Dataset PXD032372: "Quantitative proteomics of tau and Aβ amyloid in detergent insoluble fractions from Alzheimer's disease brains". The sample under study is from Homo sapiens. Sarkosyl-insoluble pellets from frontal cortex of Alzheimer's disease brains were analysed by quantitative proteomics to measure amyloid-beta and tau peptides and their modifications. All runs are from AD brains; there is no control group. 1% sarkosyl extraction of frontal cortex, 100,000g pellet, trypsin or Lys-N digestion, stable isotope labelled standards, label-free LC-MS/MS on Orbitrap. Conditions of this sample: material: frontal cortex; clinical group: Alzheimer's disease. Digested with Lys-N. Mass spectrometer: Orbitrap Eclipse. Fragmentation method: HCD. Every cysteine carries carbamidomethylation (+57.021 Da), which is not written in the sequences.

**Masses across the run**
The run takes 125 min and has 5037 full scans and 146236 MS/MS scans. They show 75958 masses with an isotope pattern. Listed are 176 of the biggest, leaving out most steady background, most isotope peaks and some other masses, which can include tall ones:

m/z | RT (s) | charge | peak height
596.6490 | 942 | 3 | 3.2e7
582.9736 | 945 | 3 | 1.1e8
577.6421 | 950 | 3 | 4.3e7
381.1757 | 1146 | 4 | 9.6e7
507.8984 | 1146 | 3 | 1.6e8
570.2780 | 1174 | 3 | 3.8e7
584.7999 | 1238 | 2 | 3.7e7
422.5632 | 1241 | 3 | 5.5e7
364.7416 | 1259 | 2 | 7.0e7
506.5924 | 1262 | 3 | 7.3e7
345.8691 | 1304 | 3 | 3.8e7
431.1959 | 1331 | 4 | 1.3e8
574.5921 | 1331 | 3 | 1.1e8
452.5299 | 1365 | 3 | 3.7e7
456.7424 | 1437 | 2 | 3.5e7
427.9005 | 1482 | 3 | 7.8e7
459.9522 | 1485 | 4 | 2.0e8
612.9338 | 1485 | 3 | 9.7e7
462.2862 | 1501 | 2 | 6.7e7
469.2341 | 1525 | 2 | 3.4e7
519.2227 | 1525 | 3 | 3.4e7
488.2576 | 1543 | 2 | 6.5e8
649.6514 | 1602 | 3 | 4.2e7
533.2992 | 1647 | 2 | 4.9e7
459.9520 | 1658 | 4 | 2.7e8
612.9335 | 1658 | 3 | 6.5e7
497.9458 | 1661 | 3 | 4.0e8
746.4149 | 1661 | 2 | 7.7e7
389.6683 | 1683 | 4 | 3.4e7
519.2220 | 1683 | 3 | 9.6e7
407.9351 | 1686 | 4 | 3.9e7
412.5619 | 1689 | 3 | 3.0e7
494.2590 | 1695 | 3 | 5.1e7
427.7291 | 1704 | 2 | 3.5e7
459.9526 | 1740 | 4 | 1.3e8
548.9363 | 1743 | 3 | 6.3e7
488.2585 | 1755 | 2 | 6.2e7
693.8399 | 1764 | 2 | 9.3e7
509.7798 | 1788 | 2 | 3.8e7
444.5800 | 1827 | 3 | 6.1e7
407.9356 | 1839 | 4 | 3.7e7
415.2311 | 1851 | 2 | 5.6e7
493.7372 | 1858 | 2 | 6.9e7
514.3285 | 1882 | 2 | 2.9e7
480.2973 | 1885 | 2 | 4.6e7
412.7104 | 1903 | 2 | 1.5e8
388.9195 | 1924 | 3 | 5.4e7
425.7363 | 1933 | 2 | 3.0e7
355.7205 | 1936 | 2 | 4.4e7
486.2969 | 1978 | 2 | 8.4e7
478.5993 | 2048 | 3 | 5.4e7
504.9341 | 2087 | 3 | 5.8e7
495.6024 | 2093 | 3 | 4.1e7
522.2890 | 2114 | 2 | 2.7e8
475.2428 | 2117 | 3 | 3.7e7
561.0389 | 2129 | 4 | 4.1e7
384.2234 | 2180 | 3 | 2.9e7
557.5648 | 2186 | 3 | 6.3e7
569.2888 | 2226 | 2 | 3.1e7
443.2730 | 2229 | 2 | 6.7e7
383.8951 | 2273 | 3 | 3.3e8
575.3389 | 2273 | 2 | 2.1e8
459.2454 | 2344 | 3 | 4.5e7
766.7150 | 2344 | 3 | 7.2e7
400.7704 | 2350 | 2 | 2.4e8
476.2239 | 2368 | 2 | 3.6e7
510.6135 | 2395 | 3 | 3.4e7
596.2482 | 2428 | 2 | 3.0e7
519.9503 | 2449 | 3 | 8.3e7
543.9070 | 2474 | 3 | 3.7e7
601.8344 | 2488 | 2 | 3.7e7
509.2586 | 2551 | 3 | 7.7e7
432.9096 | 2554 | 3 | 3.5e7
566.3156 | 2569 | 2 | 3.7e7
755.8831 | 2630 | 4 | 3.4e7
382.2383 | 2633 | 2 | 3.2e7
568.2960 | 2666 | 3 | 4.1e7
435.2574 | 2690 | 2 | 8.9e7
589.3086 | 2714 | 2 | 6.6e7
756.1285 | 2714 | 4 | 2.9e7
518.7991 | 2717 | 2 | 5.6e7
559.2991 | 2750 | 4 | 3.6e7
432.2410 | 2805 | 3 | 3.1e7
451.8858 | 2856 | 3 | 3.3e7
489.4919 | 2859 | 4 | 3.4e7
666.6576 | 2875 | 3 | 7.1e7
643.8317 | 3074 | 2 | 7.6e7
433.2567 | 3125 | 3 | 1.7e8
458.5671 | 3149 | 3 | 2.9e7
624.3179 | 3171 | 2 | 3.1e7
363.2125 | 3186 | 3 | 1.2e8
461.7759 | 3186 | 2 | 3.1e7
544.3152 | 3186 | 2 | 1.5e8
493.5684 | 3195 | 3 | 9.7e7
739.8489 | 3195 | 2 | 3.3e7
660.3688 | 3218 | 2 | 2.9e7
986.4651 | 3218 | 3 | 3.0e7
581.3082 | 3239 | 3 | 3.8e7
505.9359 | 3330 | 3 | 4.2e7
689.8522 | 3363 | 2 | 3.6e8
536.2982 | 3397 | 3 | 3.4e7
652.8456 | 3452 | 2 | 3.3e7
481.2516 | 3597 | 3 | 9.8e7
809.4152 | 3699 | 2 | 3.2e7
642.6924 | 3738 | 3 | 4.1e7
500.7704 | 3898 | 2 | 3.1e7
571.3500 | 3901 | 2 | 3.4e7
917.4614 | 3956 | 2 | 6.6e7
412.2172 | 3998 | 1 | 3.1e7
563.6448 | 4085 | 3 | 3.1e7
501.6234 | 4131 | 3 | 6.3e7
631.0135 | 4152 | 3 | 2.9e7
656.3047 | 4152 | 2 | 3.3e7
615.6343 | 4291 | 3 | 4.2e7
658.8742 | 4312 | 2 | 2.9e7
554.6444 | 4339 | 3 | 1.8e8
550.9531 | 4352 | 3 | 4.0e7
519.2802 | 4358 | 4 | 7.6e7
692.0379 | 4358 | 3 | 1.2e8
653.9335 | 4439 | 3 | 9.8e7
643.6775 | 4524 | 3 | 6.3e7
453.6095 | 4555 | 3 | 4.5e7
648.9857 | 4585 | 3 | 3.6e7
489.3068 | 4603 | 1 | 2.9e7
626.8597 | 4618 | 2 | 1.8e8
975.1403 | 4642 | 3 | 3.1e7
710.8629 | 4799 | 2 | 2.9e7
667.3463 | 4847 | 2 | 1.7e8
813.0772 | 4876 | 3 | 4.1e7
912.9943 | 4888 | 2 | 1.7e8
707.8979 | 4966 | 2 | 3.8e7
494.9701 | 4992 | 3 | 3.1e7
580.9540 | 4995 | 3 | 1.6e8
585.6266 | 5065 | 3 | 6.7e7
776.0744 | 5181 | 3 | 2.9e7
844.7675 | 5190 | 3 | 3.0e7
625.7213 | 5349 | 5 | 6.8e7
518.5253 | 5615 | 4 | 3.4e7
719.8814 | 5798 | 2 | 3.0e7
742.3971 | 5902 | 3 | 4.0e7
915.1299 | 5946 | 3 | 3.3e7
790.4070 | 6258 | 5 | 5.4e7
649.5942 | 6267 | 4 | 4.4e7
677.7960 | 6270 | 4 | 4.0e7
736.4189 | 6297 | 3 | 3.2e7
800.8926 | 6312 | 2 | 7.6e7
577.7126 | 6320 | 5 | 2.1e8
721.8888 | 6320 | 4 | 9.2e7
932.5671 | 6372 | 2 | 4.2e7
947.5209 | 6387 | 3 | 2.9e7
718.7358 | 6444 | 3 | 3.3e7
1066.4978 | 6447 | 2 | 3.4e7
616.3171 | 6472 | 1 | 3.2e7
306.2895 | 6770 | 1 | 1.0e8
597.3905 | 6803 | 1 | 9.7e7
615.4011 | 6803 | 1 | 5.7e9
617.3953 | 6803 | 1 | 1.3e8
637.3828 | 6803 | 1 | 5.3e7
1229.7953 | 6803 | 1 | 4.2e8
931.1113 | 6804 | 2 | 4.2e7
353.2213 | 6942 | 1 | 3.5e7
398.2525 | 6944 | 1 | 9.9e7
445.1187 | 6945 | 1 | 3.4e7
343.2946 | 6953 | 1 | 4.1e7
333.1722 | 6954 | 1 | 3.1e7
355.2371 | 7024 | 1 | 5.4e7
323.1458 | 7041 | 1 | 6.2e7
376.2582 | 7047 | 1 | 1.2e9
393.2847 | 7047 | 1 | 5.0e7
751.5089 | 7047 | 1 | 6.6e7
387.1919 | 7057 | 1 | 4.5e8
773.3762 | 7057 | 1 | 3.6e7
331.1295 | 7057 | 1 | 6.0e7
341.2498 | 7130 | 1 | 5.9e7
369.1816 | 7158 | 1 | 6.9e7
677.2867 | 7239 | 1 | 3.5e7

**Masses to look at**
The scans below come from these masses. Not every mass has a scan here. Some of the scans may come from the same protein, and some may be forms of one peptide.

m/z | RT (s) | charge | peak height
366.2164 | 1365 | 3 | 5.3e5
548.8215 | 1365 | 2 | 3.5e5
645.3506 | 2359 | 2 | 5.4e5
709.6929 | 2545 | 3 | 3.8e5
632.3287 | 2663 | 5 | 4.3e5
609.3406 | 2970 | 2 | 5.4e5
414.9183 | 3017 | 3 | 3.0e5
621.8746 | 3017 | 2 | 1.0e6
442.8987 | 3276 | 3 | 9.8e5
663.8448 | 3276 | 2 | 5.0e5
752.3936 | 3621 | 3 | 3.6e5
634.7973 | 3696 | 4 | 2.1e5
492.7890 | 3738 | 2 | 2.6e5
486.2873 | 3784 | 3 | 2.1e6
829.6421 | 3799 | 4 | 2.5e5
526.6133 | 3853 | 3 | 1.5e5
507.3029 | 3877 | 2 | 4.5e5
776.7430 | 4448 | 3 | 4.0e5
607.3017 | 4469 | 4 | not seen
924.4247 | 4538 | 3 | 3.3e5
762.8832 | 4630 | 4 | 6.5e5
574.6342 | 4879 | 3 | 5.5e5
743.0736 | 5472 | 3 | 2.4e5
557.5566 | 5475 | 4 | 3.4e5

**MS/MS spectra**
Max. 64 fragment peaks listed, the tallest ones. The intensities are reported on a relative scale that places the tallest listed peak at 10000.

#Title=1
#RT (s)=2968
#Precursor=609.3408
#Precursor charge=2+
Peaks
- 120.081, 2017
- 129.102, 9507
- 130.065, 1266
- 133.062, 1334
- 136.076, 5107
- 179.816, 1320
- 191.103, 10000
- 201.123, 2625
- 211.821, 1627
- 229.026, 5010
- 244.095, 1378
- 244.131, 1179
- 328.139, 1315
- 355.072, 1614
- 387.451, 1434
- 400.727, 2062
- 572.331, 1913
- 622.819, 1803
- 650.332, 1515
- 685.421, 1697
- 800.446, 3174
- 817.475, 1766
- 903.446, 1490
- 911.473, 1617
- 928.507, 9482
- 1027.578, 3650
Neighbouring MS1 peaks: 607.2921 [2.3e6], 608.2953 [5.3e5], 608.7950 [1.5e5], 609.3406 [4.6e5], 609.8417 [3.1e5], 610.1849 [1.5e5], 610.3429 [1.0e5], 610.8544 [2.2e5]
Rank 1: KITTQLDQVTA (0.99)
Protein: Early endosome antigen 1 (EEA1, Q15075)
Annotation:
y2+	191.103
b8+	928.507
b9+	1027.578
b7+	800.446
int VT	201.123
b7++	400.727
b5+	572.331
b6+	685.421
b8-NH3+	911.473

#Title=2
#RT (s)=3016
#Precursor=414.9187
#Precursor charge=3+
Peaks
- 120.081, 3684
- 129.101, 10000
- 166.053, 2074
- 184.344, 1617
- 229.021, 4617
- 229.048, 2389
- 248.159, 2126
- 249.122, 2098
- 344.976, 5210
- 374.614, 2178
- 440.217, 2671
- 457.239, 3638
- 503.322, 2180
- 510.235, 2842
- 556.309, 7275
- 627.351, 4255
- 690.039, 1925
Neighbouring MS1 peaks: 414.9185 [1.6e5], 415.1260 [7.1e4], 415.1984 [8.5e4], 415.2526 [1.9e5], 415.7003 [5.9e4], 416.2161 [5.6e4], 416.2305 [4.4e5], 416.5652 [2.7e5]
Rank 1: KDVNVAIAAIKT (0.90)
Protein: Tubulin alpha-8 chain (TUBA8, Q9NY65)
Annotation:
b5+	556.309
b6+	627.351
b4+	457.239
b4-NH3+	440.217
y5+	503.322
y2+	248.159

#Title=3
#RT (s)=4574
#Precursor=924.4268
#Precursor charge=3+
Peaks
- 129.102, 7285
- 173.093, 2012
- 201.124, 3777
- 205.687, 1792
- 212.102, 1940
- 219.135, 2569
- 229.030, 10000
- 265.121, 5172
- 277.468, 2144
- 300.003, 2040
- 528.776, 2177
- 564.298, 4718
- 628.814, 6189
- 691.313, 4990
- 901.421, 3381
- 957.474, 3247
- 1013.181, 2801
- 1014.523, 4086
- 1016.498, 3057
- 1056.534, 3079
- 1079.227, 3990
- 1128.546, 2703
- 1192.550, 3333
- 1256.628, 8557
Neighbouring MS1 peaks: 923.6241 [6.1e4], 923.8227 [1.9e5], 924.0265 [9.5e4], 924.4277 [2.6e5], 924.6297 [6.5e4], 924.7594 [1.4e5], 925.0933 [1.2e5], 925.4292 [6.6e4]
Rank 1: KAYHEQLSVAEITSSCFEPNSQM(+15.99)V (0.90)
Protein: Tubulin alpha-8 chain (TUBA8, Q9NY65)
Annotation:
b11+	1256.628
b11++	628.814
y2+	265.121
y6+	691.313
b10++	564.298
y2-CH4SO+	201.124
b8+	957.474
b9+	1056.534
b9++	528.776
int PN	212.102

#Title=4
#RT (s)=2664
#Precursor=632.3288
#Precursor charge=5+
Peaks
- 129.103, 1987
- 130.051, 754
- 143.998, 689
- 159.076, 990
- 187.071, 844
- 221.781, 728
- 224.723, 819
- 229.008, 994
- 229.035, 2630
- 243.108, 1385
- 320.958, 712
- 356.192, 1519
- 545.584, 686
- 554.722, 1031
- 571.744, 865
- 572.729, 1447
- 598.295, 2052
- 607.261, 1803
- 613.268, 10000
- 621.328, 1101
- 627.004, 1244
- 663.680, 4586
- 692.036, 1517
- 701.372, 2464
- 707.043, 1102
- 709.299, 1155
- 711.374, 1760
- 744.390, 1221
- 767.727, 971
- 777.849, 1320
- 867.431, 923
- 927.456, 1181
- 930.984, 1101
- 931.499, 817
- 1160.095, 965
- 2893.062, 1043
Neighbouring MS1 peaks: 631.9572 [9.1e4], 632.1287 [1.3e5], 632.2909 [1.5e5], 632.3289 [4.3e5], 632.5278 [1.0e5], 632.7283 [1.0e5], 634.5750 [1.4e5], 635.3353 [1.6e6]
Rank 1: KQLQQQREEKEQHGLQLQSEINQLHS as its M+1 isotope (0.90)
Protein: Early endosome antigen 1 (EEA1, Q15075)
Annotation:
b16+++	663.680
b17+++	701.372
y5+	598.295
y6+	711.374
y3+	356.192
y2+	243.108
y8+	927.456
b15++	930.984

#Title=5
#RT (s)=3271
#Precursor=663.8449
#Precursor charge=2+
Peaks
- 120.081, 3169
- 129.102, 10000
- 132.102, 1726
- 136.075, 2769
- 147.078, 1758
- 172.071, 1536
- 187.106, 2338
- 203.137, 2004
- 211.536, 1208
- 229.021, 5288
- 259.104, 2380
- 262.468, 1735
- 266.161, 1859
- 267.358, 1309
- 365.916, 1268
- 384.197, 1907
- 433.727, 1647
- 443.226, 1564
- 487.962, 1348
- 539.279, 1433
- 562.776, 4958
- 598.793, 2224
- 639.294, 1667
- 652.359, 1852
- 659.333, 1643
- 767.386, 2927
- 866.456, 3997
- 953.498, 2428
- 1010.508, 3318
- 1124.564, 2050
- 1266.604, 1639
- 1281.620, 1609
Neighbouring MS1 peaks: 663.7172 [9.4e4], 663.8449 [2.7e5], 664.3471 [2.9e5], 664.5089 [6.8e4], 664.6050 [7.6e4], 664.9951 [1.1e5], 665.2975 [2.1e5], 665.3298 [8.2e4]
Rank 1: KHCILDVSGNAI (0.99)
Protein: Disks large homolog 2 (DLG2, Q15700) (or a close relative)
Annotation:
b10++	562.776
b7+	866.456
b9+	1010.508
b6+	767.386
b8+	953.498
int SGN	259.104
int VS	187.106
b10+	1124.564
y2+	203.137
b6++	384.197
b2+	266.161
b5+	652.359
y1+	132.102
b7++	433.727
y5-H2O+	443.226
int GN	172.071
b4+	539.279

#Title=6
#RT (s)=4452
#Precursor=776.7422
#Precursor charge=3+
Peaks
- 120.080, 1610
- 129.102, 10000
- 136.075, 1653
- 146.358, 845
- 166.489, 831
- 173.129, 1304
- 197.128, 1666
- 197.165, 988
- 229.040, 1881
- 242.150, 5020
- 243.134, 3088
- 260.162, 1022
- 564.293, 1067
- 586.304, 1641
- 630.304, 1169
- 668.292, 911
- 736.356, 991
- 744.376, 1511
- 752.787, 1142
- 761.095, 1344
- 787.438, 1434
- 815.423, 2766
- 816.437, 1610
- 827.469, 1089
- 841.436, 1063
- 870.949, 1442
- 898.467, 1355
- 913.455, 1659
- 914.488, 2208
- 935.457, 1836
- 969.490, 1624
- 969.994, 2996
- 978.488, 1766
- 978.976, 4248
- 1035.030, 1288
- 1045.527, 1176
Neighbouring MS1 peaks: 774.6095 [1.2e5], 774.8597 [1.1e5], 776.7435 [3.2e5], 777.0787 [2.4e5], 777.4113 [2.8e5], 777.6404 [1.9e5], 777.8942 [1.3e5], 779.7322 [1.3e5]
Rank 1: KLDNTTAAVQELGRENQSLQI (0.90)
Protein: Early endosome antigen 1 (EEA1, Q15075)
Annotation:
y2-H2O+	242.150
y2-NH3+	243.134
b18-NH3++	969.994
b8+	815.423
b9+	914.488
b18++	978.488
b11++	586.304
b18-H2O++	969.490
b7+	744.376
b16++	870.949
b19++	1035.030
y2+	260.162

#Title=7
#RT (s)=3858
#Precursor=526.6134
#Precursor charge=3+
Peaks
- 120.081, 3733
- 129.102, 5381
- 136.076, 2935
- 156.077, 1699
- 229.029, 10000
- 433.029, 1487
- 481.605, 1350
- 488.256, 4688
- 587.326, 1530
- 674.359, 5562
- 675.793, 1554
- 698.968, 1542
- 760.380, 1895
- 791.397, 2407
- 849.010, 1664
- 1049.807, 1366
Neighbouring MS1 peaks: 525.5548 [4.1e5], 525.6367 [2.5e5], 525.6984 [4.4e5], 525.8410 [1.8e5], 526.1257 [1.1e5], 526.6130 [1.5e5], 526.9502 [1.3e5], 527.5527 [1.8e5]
Rank 1: KTLDFDALSVGQRGA (0.90)
Protein: Isoform LCRMP-4 of Dihydropyrimidinase-related protein 3 (DPYSL3, Q14195-2)
Annotation:
y7+	674.359
y5+	488.256
immonium F	120.081
b7+	791.397
y6+	587.326

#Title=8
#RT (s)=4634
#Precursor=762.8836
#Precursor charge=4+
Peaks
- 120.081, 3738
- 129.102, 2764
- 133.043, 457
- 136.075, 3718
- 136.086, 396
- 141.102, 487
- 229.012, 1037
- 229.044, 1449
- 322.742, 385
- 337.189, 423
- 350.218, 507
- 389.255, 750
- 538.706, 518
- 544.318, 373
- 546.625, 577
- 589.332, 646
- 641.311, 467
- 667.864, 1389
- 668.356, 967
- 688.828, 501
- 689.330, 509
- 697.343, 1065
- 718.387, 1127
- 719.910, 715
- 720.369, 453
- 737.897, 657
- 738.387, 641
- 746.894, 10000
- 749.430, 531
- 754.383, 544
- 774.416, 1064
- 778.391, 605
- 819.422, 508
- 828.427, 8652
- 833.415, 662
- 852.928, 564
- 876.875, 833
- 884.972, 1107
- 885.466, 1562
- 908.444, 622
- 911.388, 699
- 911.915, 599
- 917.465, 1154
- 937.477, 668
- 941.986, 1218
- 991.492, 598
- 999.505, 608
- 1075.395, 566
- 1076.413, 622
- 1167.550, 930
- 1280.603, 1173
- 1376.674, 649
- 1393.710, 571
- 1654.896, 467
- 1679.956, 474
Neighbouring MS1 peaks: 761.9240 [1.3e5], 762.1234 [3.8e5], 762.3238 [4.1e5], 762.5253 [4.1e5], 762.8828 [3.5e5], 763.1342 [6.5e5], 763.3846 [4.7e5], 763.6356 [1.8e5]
Rank 1: KFIEAGQYNDNLYGTSVQSVRFVAERG (0.90)
Protein: Disks large homolog 2 (DLG2, Q15700)
Annotation:
y14++	746.894
y15++	828.427
immonium F	120.081
immonium Y	136.075
y12++	667.864
y17++	941.986
b11+	1280.603
y13++	718.387
y16++	884.972
b12++	697.343
b7+	774.416
b3+	389.255
b8+	937.477
y14-H2O++	737.897
b5+	589.332
y14-NH3++	738.387
y18++	999.505
b12-NH3++ isotope	689.330
y15-H2O++	819.422
b12-NH3++	688.828

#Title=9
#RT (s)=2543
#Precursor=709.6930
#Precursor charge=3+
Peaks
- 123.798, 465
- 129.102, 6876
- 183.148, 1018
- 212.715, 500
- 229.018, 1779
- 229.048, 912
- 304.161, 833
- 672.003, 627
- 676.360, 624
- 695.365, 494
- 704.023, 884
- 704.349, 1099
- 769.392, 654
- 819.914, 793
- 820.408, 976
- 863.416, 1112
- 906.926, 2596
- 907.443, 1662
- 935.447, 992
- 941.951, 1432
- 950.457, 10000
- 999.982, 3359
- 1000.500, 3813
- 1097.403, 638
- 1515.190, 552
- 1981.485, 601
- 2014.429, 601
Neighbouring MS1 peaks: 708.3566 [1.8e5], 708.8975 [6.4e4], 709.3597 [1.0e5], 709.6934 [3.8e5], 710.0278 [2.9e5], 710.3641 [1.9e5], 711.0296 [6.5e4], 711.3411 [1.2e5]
Rank 1: KVSSSTGEIFTTSNRIDRE (0.90)
Protein: Protocadherin-9 (PCDH9, Q9HC56)
Annotation:
y17++	950.457
y18++	999.982
y16++	906.926
y17-NH3++	941.951
y15++	863.416
y14++ isotope	820.408
parent-NH3+++	704.023
y2+	304.161
y14++	819.914
y13++	769.392
y11++	676.360

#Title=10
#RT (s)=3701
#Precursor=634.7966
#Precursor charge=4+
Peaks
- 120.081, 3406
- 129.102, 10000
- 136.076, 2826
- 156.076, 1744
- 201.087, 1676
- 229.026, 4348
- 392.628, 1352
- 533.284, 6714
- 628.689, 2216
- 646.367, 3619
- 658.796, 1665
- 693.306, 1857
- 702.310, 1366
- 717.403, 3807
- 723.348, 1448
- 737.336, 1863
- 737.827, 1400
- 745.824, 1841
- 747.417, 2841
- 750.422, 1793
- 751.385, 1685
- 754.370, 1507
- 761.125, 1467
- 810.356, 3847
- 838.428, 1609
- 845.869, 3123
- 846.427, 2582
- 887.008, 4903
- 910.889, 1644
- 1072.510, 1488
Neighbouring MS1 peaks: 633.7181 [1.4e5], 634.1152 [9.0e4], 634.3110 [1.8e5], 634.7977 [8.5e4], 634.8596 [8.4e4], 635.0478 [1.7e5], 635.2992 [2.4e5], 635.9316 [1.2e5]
Rank 1: KCDESPSREVQSSEAEALARTW (0.90)
Protein: GTP-binding protein Di-Ras2 (DIRAS2, Q96HU8)
Annotation:
y4+	533.284
b14++	810.356
y6+	717.403
y5+	646.367
b15++	845.869
b12-H2O++	693.306
b13++	745.824
b11++	658.796
b12++	702.310

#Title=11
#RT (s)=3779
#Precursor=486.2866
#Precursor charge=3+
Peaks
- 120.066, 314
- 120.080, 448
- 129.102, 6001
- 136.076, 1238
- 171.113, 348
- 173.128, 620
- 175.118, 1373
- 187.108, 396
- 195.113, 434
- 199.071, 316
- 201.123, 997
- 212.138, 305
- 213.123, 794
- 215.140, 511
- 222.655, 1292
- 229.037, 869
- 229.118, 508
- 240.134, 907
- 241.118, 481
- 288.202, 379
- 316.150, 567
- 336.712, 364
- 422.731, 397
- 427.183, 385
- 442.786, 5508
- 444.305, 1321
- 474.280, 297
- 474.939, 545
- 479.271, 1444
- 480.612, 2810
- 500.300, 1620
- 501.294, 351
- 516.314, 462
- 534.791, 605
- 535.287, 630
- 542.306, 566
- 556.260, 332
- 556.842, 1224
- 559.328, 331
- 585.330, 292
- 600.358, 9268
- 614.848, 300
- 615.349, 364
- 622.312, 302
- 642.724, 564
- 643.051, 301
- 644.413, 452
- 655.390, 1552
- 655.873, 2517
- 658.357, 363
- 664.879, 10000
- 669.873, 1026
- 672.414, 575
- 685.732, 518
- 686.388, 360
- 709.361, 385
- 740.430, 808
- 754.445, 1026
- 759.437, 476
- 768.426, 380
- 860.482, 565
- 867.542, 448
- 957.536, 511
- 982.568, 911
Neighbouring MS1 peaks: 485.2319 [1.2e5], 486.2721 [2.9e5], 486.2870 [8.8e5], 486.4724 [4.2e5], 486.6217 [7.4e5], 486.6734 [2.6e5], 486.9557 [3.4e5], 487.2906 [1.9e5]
Rank 1: KESIDLVLDRIR (0.99)
Protein: Tubulin alpha-8 chain (TUBA8, Q9NY65)
Annotation:
y11++	664.879
y10++	600.358
y7++	442.786
parent-NH3+++	480.612
y11-H2O++	655.873
y8++	500.300
y5-NH3+	655.390
y1+	175.118
y3+	444.305
y3++	222.655
y9++	556.842
int SI	201.123
y8-NH3+	982.568
b2-H2O+	240.134
int SI-CO	173.128
y5+	672.414
int SID	316.150
y4-NH3+	542.306
int ID	229.118
b2-NH3+	241.118
y7-NH3+	867.542
y2+	288.202
y5++	336.712
b5-NH3+	556.260
y4+	559.328
b10++	585.330
Likely co-fragmented peptide: KTLTGKEIEIDIEPTDKVERI [z=5] - y4+ 516.314, y6+ 759.437, y7+ 860.482, y8+ 957.536

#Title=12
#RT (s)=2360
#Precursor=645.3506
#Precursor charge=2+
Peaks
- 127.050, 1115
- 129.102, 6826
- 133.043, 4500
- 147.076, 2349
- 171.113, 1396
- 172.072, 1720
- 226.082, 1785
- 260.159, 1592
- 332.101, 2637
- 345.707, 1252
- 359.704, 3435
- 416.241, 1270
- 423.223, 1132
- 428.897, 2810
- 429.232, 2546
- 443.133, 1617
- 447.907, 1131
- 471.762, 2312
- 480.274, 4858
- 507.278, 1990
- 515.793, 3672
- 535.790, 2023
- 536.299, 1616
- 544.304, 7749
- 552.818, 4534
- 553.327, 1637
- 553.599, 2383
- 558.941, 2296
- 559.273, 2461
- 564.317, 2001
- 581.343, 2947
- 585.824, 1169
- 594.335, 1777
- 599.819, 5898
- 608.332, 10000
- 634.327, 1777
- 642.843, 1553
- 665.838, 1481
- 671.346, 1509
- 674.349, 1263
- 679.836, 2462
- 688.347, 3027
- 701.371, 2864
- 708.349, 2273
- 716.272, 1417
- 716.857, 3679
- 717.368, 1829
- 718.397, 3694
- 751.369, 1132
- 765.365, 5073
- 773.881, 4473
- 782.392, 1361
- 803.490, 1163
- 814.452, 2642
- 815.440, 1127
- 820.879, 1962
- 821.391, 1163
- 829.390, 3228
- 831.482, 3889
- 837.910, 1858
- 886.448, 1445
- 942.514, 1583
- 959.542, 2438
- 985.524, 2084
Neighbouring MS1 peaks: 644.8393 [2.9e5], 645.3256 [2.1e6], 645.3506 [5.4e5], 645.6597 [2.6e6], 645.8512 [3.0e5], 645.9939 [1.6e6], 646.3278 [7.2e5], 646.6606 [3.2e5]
Rank 1: KLEADSLEVKAS (0.60)
Protein: Early endosome antigen 1 (EEA1, Q15075), if the peptide is right
Annotation:
b9+	985.524
b8+	886.448

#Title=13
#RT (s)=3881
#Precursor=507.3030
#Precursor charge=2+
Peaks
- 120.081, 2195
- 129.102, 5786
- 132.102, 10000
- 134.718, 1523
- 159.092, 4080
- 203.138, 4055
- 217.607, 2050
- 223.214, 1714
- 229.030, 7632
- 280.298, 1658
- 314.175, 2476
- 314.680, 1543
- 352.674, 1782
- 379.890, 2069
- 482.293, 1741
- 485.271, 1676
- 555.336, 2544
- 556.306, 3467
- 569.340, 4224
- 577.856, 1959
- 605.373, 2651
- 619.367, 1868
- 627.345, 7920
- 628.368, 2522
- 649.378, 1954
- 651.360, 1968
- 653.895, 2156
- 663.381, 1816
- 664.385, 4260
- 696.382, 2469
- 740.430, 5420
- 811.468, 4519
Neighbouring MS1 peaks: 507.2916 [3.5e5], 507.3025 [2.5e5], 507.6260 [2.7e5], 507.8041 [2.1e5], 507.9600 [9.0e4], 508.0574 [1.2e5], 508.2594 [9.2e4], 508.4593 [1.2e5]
Rank 1: KDVNVAIAAI (0.95)
Protein: Tubulin alpha-8 chain (TUBA8, Q9NY65)
Annotation:
y1+	132.102
b6+	627.345
b7+	740.430
b8+	811.468
y2+	203.138
b5+	556.306
b6++	314.175

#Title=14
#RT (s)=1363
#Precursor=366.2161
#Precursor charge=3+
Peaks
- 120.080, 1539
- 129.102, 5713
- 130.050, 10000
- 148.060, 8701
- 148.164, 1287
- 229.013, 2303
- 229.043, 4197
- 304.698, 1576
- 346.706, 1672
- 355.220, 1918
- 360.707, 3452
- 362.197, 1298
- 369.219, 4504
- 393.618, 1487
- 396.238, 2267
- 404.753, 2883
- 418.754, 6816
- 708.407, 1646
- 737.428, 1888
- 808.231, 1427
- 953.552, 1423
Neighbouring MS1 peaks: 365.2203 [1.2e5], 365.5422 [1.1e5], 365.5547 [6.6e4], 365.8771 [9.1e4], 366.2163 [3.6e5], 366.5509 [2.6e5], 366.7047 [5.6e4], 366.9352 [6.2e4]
Rank 1: KKTLHEVLE (0.99)
Protein: Maturin (MTURN, Q8N3F0)
Annotation:
y1-H2O+	130.050
y1+	148.060
b7++	418.754
b2++	129.102
b6++	369.219
b6-NH3++	360.707
b6+	737.428
b5++	304.698

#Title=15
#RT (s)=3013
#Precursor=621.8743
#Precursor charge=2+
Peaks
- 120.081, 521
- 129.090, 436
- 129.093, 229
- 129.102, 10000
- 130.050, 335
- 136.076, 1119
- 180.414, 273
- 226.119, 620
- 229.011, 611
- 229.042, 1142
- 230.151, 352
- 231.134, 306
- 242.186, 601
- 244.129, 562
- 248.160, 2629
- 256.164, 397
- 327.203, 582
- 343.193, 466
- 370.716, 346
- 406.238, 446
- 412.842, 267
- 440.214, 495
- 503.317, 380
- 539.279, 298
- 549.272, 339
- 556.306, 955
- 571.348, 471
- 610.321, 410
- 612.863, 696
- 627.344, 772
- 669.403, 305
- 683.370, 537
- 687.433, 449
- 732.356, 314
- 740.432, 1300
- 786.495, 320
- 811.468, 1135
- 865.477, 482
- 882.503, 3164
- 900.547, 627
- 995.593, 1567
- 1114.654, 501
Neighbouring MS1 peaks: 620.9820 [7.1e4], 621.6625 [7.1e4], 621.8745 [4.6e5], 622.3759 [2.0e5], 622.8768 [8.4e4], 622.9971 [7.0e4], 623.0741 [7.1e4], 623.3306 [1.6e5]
The same neutral mass as scan 2, at another charge and at about the same time. Recurring here: that scan's b5+, b6+, y2+ and y5+.
Rank 1: KDVNVAIAAIKT (0.99)
Protein: Tubulin alpha-8 chain (TUBA8, Q9NY65)
Annotation:
b9+	882.503
y2+	248.160
b10+	995.593
b7+	740.432
b8+	811.468
b5+	556.306
b6+	627.344
parent-H2O++	612.863
y9+	900.547
b2-H2O+	226.119
int IK	242.186
int AIAA	327.203
b2+	244.129
y11+	1114.654
b4-NH3+	440.214
b9-NH3+	865.477
b3+	343.193
y7+	687.433
b8++	406.238
b6-NH3+	610.321
int AIA	256.164
y5+	503.317
y2-H2O+	230.151
b7++	370.716
y8+	786.495
y2-NH3+	231.134
b5-NH3+	539.279

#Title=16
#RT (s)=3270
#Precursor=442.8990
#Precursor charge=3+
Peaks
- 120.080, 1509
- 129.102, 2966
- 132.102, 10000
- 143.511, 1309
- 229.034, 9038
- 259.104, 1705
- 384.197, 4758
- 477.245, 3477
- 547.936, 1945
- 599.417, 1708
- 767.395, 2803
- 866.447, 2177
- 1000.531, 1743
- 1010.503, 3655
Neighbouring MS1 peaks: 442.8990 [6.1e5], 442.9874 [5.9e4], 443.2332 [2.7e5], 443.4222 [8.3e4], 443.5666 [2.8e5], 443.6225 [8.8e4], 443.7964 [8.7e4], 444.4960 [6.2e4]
Same neutral mass as scan 5, at another charge and at about the same time. The peaks in common include that scan's b6+, b6++, b7+, b9+ and y1+.
Rank 1: KHCILDVSGNAI (0.90)
Protein: Disks large homolog 2 (DLG2, Q15700) (or a close relative)
Annotation:
y1+	132.102
b6++	384.197
b9+	1010.503
b8++	477.245
b6+	767.395
b7+	866.447
int SGN	259.104

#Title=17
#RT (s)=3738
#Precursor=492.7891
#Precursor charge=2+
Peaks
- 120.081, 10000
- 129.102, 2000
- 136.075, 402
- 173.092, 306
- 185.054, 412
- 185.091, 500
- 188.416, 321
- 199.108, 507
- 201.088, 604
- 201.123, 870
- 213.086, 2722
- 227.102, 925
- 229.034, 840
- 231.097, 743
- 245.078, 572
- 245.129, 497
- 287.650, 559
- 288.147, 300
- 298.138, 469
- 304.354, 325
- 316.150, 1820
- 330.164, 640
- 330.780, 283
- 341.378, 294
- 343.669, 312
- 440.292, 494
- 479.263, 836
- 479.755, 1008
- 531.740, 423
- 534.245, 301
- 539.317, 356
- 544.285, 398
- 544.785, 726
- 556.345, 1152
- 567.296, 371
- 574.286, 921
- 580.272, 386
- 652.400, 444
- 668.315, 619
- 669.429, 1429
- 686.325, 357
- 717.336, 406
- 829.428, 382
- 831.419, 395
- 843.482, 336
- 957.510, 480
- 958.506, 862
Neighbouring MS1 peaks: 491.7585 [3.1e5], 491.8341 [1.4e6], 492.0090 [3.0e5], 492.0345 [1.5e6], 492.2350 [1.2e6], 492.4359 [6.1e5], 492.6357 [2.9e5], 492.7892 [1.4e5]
Rank 1: KSLNLLPEA (0.90)
Protein: Amyloid-beta A4 precursor protein-binding family A member 2 (APBA2, Q99767)
Annotation:
y3+	316.150
b6+	669.429
b5+	556.345
y2-H2O+	201.088
b2-NH3+	199.108
y3-H2O+	298.138
b6-NH3+	652.400
b5-NH3+	539.317

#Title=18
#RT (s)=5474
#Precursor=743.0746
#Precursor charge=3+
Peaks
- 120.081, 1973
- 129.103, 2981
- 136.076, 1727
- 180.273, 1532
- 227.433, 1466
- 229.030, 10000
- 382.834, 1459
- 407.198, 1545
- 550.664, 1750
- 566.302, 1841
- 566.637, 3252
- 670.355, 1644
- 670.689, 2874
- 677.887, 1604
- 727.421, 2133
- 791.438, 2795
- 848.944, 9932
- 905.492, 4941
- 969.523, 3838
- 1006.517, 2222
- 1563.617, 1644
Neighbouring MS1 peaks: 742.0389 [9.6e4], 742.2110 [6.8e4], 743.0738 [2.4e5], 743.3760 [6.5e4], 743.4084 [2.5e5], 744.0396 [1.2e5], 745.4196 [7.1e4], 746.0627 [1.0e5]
Rank 1: KRDDVTLLRQEVQDLQASL (0.90)
Protein: Early endosome antigen 1 (EEA1, Q15075)
Annotation:
b14++	848.944
b15++	905.492
b16++	969.523
b13++	791.438
b12++	727.421
b11++	677.887

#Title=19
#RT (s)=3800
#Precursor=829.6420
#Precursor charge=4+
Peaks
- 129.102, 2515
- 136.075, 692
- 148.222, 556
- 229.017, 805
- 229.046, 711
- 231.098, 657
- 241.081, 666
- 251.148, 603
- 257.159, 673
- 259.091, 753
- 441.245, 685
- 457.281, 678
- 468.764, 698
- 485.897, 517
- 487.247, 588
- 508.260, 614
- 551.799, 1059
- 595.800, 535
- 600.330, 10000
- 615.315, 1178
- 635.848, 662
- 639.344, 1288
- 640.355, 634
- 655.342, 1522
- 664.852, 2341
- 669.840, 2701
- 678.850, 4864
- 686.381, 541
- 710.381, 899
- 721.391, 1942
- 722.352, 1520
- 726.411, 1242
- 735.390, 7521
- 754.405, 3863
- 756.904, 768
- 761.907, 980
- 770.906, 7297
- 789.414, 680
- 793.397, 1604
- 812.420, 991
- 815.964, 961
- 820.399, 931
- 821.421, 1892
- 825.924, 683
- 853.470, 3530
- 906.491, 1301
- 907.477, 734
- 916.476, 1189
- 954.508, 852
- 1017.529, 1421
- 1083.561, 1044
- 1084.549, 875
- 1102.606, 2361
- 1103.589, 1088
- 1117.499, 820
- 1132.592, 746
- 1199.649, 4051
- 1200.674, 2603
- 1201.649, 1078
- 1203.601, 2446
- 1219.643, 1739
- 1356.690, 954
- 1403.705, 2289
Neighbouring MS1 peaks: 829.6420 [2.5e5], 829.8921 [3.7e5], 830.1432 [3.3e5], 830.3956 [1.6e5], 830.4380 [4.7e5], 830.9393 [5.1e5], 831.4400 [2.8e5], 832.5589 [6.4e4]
Rank 1: KGTEAPAVVTEEEDDDEETAPPVIAPRPDHT (0.90)
Protein: Serine/threonine-protein kinase PAK 2 (PAK2, Q13177)
Annotation:
y11++	600.330
y11+	1199.649
b8+	754.405
b9+	853.470
y10+	1102.606
y7+	793.397
b7+	655.342
y6+	722.352
y8+	906.491
a8+	726.411
y10++	551.799
b11+	1083.561
b10+	954.508
b10-H2O++	468.764
y12++	635.848
b5+	487.247
y13++	686.381
Likely co-fragmented peptide: KQSIWTSTISSHLAT [z=2] - b2+ 257.159, y4+ 441.245, y9+ 916.476, b10+ 1132.592, y11+ 1203.601, b12+ 1356.690, y13+ 1403.705

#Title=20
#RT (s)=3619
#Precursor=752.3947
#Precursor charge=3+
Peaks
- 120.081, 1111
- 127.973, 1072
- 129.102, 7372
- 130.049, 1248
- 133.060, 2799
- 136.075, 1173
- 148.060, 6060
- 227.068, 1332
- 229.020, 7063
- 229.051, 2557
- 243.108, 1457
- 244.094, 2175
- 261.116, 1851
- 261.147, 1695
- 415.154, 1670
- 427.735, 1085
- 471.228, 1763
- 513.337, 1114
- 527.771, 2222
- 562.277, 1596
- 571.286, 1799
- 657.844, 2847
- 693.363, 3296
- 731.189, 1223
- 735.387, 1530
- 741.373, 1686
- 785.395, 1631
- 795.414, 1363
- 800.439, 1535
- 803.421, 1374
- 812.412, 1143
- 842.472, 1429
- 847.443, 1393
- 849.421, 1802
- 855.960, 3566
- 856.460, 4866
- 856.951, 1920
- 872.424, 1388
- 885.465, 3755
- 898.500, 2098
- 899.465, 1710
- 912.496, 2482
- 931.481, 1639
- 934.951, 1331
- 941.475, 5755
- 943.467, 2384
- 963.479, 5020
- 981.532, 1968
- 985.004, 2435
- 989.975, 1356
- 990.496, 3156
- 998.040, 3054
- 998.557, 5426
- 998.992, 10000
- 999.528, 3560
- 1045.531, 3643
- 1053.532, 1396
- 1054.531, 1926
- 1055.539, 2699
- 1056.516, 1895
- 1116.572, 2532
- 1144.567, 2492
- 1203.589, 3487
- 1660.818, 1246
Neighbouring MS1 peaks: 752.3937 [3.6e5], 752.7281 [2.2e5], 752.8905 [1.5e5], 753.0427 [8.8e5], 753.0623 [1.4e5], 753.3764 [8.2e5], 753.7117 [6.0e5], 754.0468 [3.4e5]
Rank 1: KLSLAQEDLISNRNQIGNQN (0.90)
Protein: Early endosome antigen 1 (EEA1, Q15075)
Annotation:
y18-NH3++	998.992
b9+	998.557
b15++ isotope	856.460
b8+	885.465
b15++	855.960
b18++	998.040
y1+	133.060
y19-NH3++	1055.539
y10+	1144.567
b16++	912.496
y8+	943.467
y2-NH3+	244.094
b9-NH3+	981.532
y2+	261.116
y4-NH3+	415.154
y2-H2O+	243.108
b19-NH3++	1053.532
b15-NH3++	847.443
b5+	513.337
Likely co-fragmented peptide: KHQAFEAELSANQSRIDALE [z=3] - y1+ 148.060, y7+ 803.421, y8+ 931.481, y9+ 1045.531, b9+ 1054.531, y11+ 1203.589

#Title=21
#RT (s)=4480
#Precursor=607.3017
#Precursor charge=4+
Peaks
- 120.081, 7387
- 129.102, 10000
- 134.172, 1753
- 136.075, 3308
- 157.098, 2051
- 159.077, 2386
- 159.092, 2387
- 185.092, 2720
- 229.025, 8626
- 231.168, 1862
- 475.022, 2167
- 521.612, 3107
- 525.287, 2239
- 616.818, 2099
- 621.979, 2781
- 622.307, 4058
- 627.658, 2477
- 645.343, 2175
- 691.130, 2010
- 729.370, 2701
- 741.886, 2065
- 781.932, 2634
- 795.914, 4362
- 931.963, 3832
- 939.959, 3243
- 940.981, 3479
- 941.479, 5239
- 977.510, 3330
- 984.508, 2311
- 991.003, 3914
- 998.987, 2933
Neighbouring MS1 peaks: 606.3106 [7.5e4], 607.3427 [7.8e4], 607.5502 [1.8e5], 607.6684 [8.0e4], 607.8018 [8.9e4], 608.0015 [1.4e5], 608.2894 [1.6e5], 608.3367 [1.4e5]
Rank 1: unassigned

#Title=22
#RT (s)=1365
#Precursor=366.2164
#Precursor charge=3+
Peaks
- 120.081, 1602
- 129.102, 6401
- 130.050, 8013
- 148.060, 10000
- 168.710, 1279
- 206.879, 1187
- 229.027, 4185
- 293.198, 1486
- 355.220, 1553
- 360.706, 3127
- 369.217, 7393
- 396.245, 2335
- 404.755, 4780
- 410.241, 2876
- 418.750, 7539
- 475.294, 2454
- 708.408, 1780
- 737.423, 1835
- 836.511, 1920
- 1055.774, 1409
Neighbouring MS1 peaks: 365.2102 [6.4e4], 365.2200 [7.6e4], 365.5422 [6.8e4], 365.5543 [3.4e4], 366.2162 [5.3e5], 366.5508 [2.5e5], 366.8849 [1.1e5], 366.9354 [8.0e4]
The same precursor as scan 14 and at about the same time. Recurring here: that scan's b2++, b6+, b6++, b7++ and y1+.
Rank 1: KKTLHEVLE (0.99)
Protein: Maturin (MTURN, Q8N3F0)
Annotation:
y1+	148.060
y1-H2O+	130.050
b7++	418.750
b6++	369.217
b2++	129.102
b6-NH3++	360.706
b7-NH3++	410.241
b8++	475.294
b6+	737.423

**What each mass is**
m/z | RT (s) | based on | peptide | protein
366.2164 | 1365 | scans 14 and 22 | KKTLHEVLE | MTURN
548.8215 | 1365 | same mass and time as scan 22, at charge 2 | KKTLHEVLE | MTURN
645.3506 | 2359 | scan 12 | KLEADSLEVKAS (uncertain) | EEA1, if the peptide is right
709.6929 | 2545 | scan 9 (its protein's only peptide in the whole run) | KVSSSTGEIFTTSNRIDRE | PCDH9 (rests on one peptide)
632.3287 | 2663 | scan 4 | KQLQQQREEKEQHGLQLQSEINQLHS as its M+1 isotope | EEA1
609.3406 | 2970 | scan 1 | KITTQLDQVTA | EEA1
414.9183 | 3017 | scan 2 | KDVNVAIAAIKT | TUBA8
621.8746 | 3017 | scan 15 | KDVNVAIAAIKT | TUBA8
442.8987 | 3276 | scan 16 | KHCILDVSGNAI | DLG2 (or a close relative)
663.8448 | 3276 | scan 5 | KHCILDVSGNAI | DLG2 (or a close relative)
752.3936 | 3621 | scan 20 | KLSLAQEDLISNRNQIGNQN | EEA1
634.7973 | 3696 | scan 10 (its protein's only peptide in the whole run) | KCDESPSREVQSSEAEALARTW | DIRAS2 (rests on one peptide)
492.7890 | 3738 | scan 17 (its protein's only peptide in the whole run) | KSLNLLPEA | APBA2 (rests on one peptide)
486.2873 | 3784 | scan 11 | KESIDLVLDRIR | TUBA8
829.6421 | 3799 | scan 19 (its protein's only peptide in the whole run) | KGTEAPAVVTEEEDDDEETAPPVIAPRPDHT | PAK2 (rests on one peptide)
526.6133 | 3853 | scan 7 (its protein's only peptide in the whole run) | KTLDFDALSVGQRGA | DPYSL3 (rests on one peptide)
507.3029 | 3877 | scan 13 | KDVNVAIAAI | TUBA8
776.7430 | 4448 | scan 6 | KLDNTTAAVQELGRENQSLQI | EEA1
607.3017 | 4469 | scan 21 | unlabelled | -
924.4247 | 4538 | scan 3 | KAYHEQLSVAEITSSCFEPNSQM(+15.99)V | TUBA8
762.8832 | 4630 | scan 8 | KFIEAGQYNDNLYGTSVQSVRFVAERG | DLG2
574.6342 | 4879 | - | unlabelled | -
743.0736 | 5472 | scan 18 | KRDDVTLLRQEVQDLQASL | EEA1
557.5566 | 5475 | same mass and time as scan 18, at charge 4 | KRDDVTLLRQEVQDLQASL | EEA1

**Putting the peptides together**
- Scans 1, 4, 6, 18 and 20: 5 peptides of Early endosome antigen 1 (EEA1, Q15075). These scans cover residues 81-99, 396-421, 685-695, 1055-1074 and 1319-1339 of its 1411 residues. Scan 12 may belong here too.
- Scans 2, 3, 11, 13 and 15: 4 peptides of Tubulin alpha-8 chain (TUBA8, Q9NY65). These scans cover residues 112-123, 280-303 and 326-337 of its 449 residues.
- Scans 5, 8 and 16: 2 peptides of Disks large homolog 2 (DLG2, Q15700). These scans cover residues 743-781 of its 870 residues. 1 of the peptides could also come from a close relative.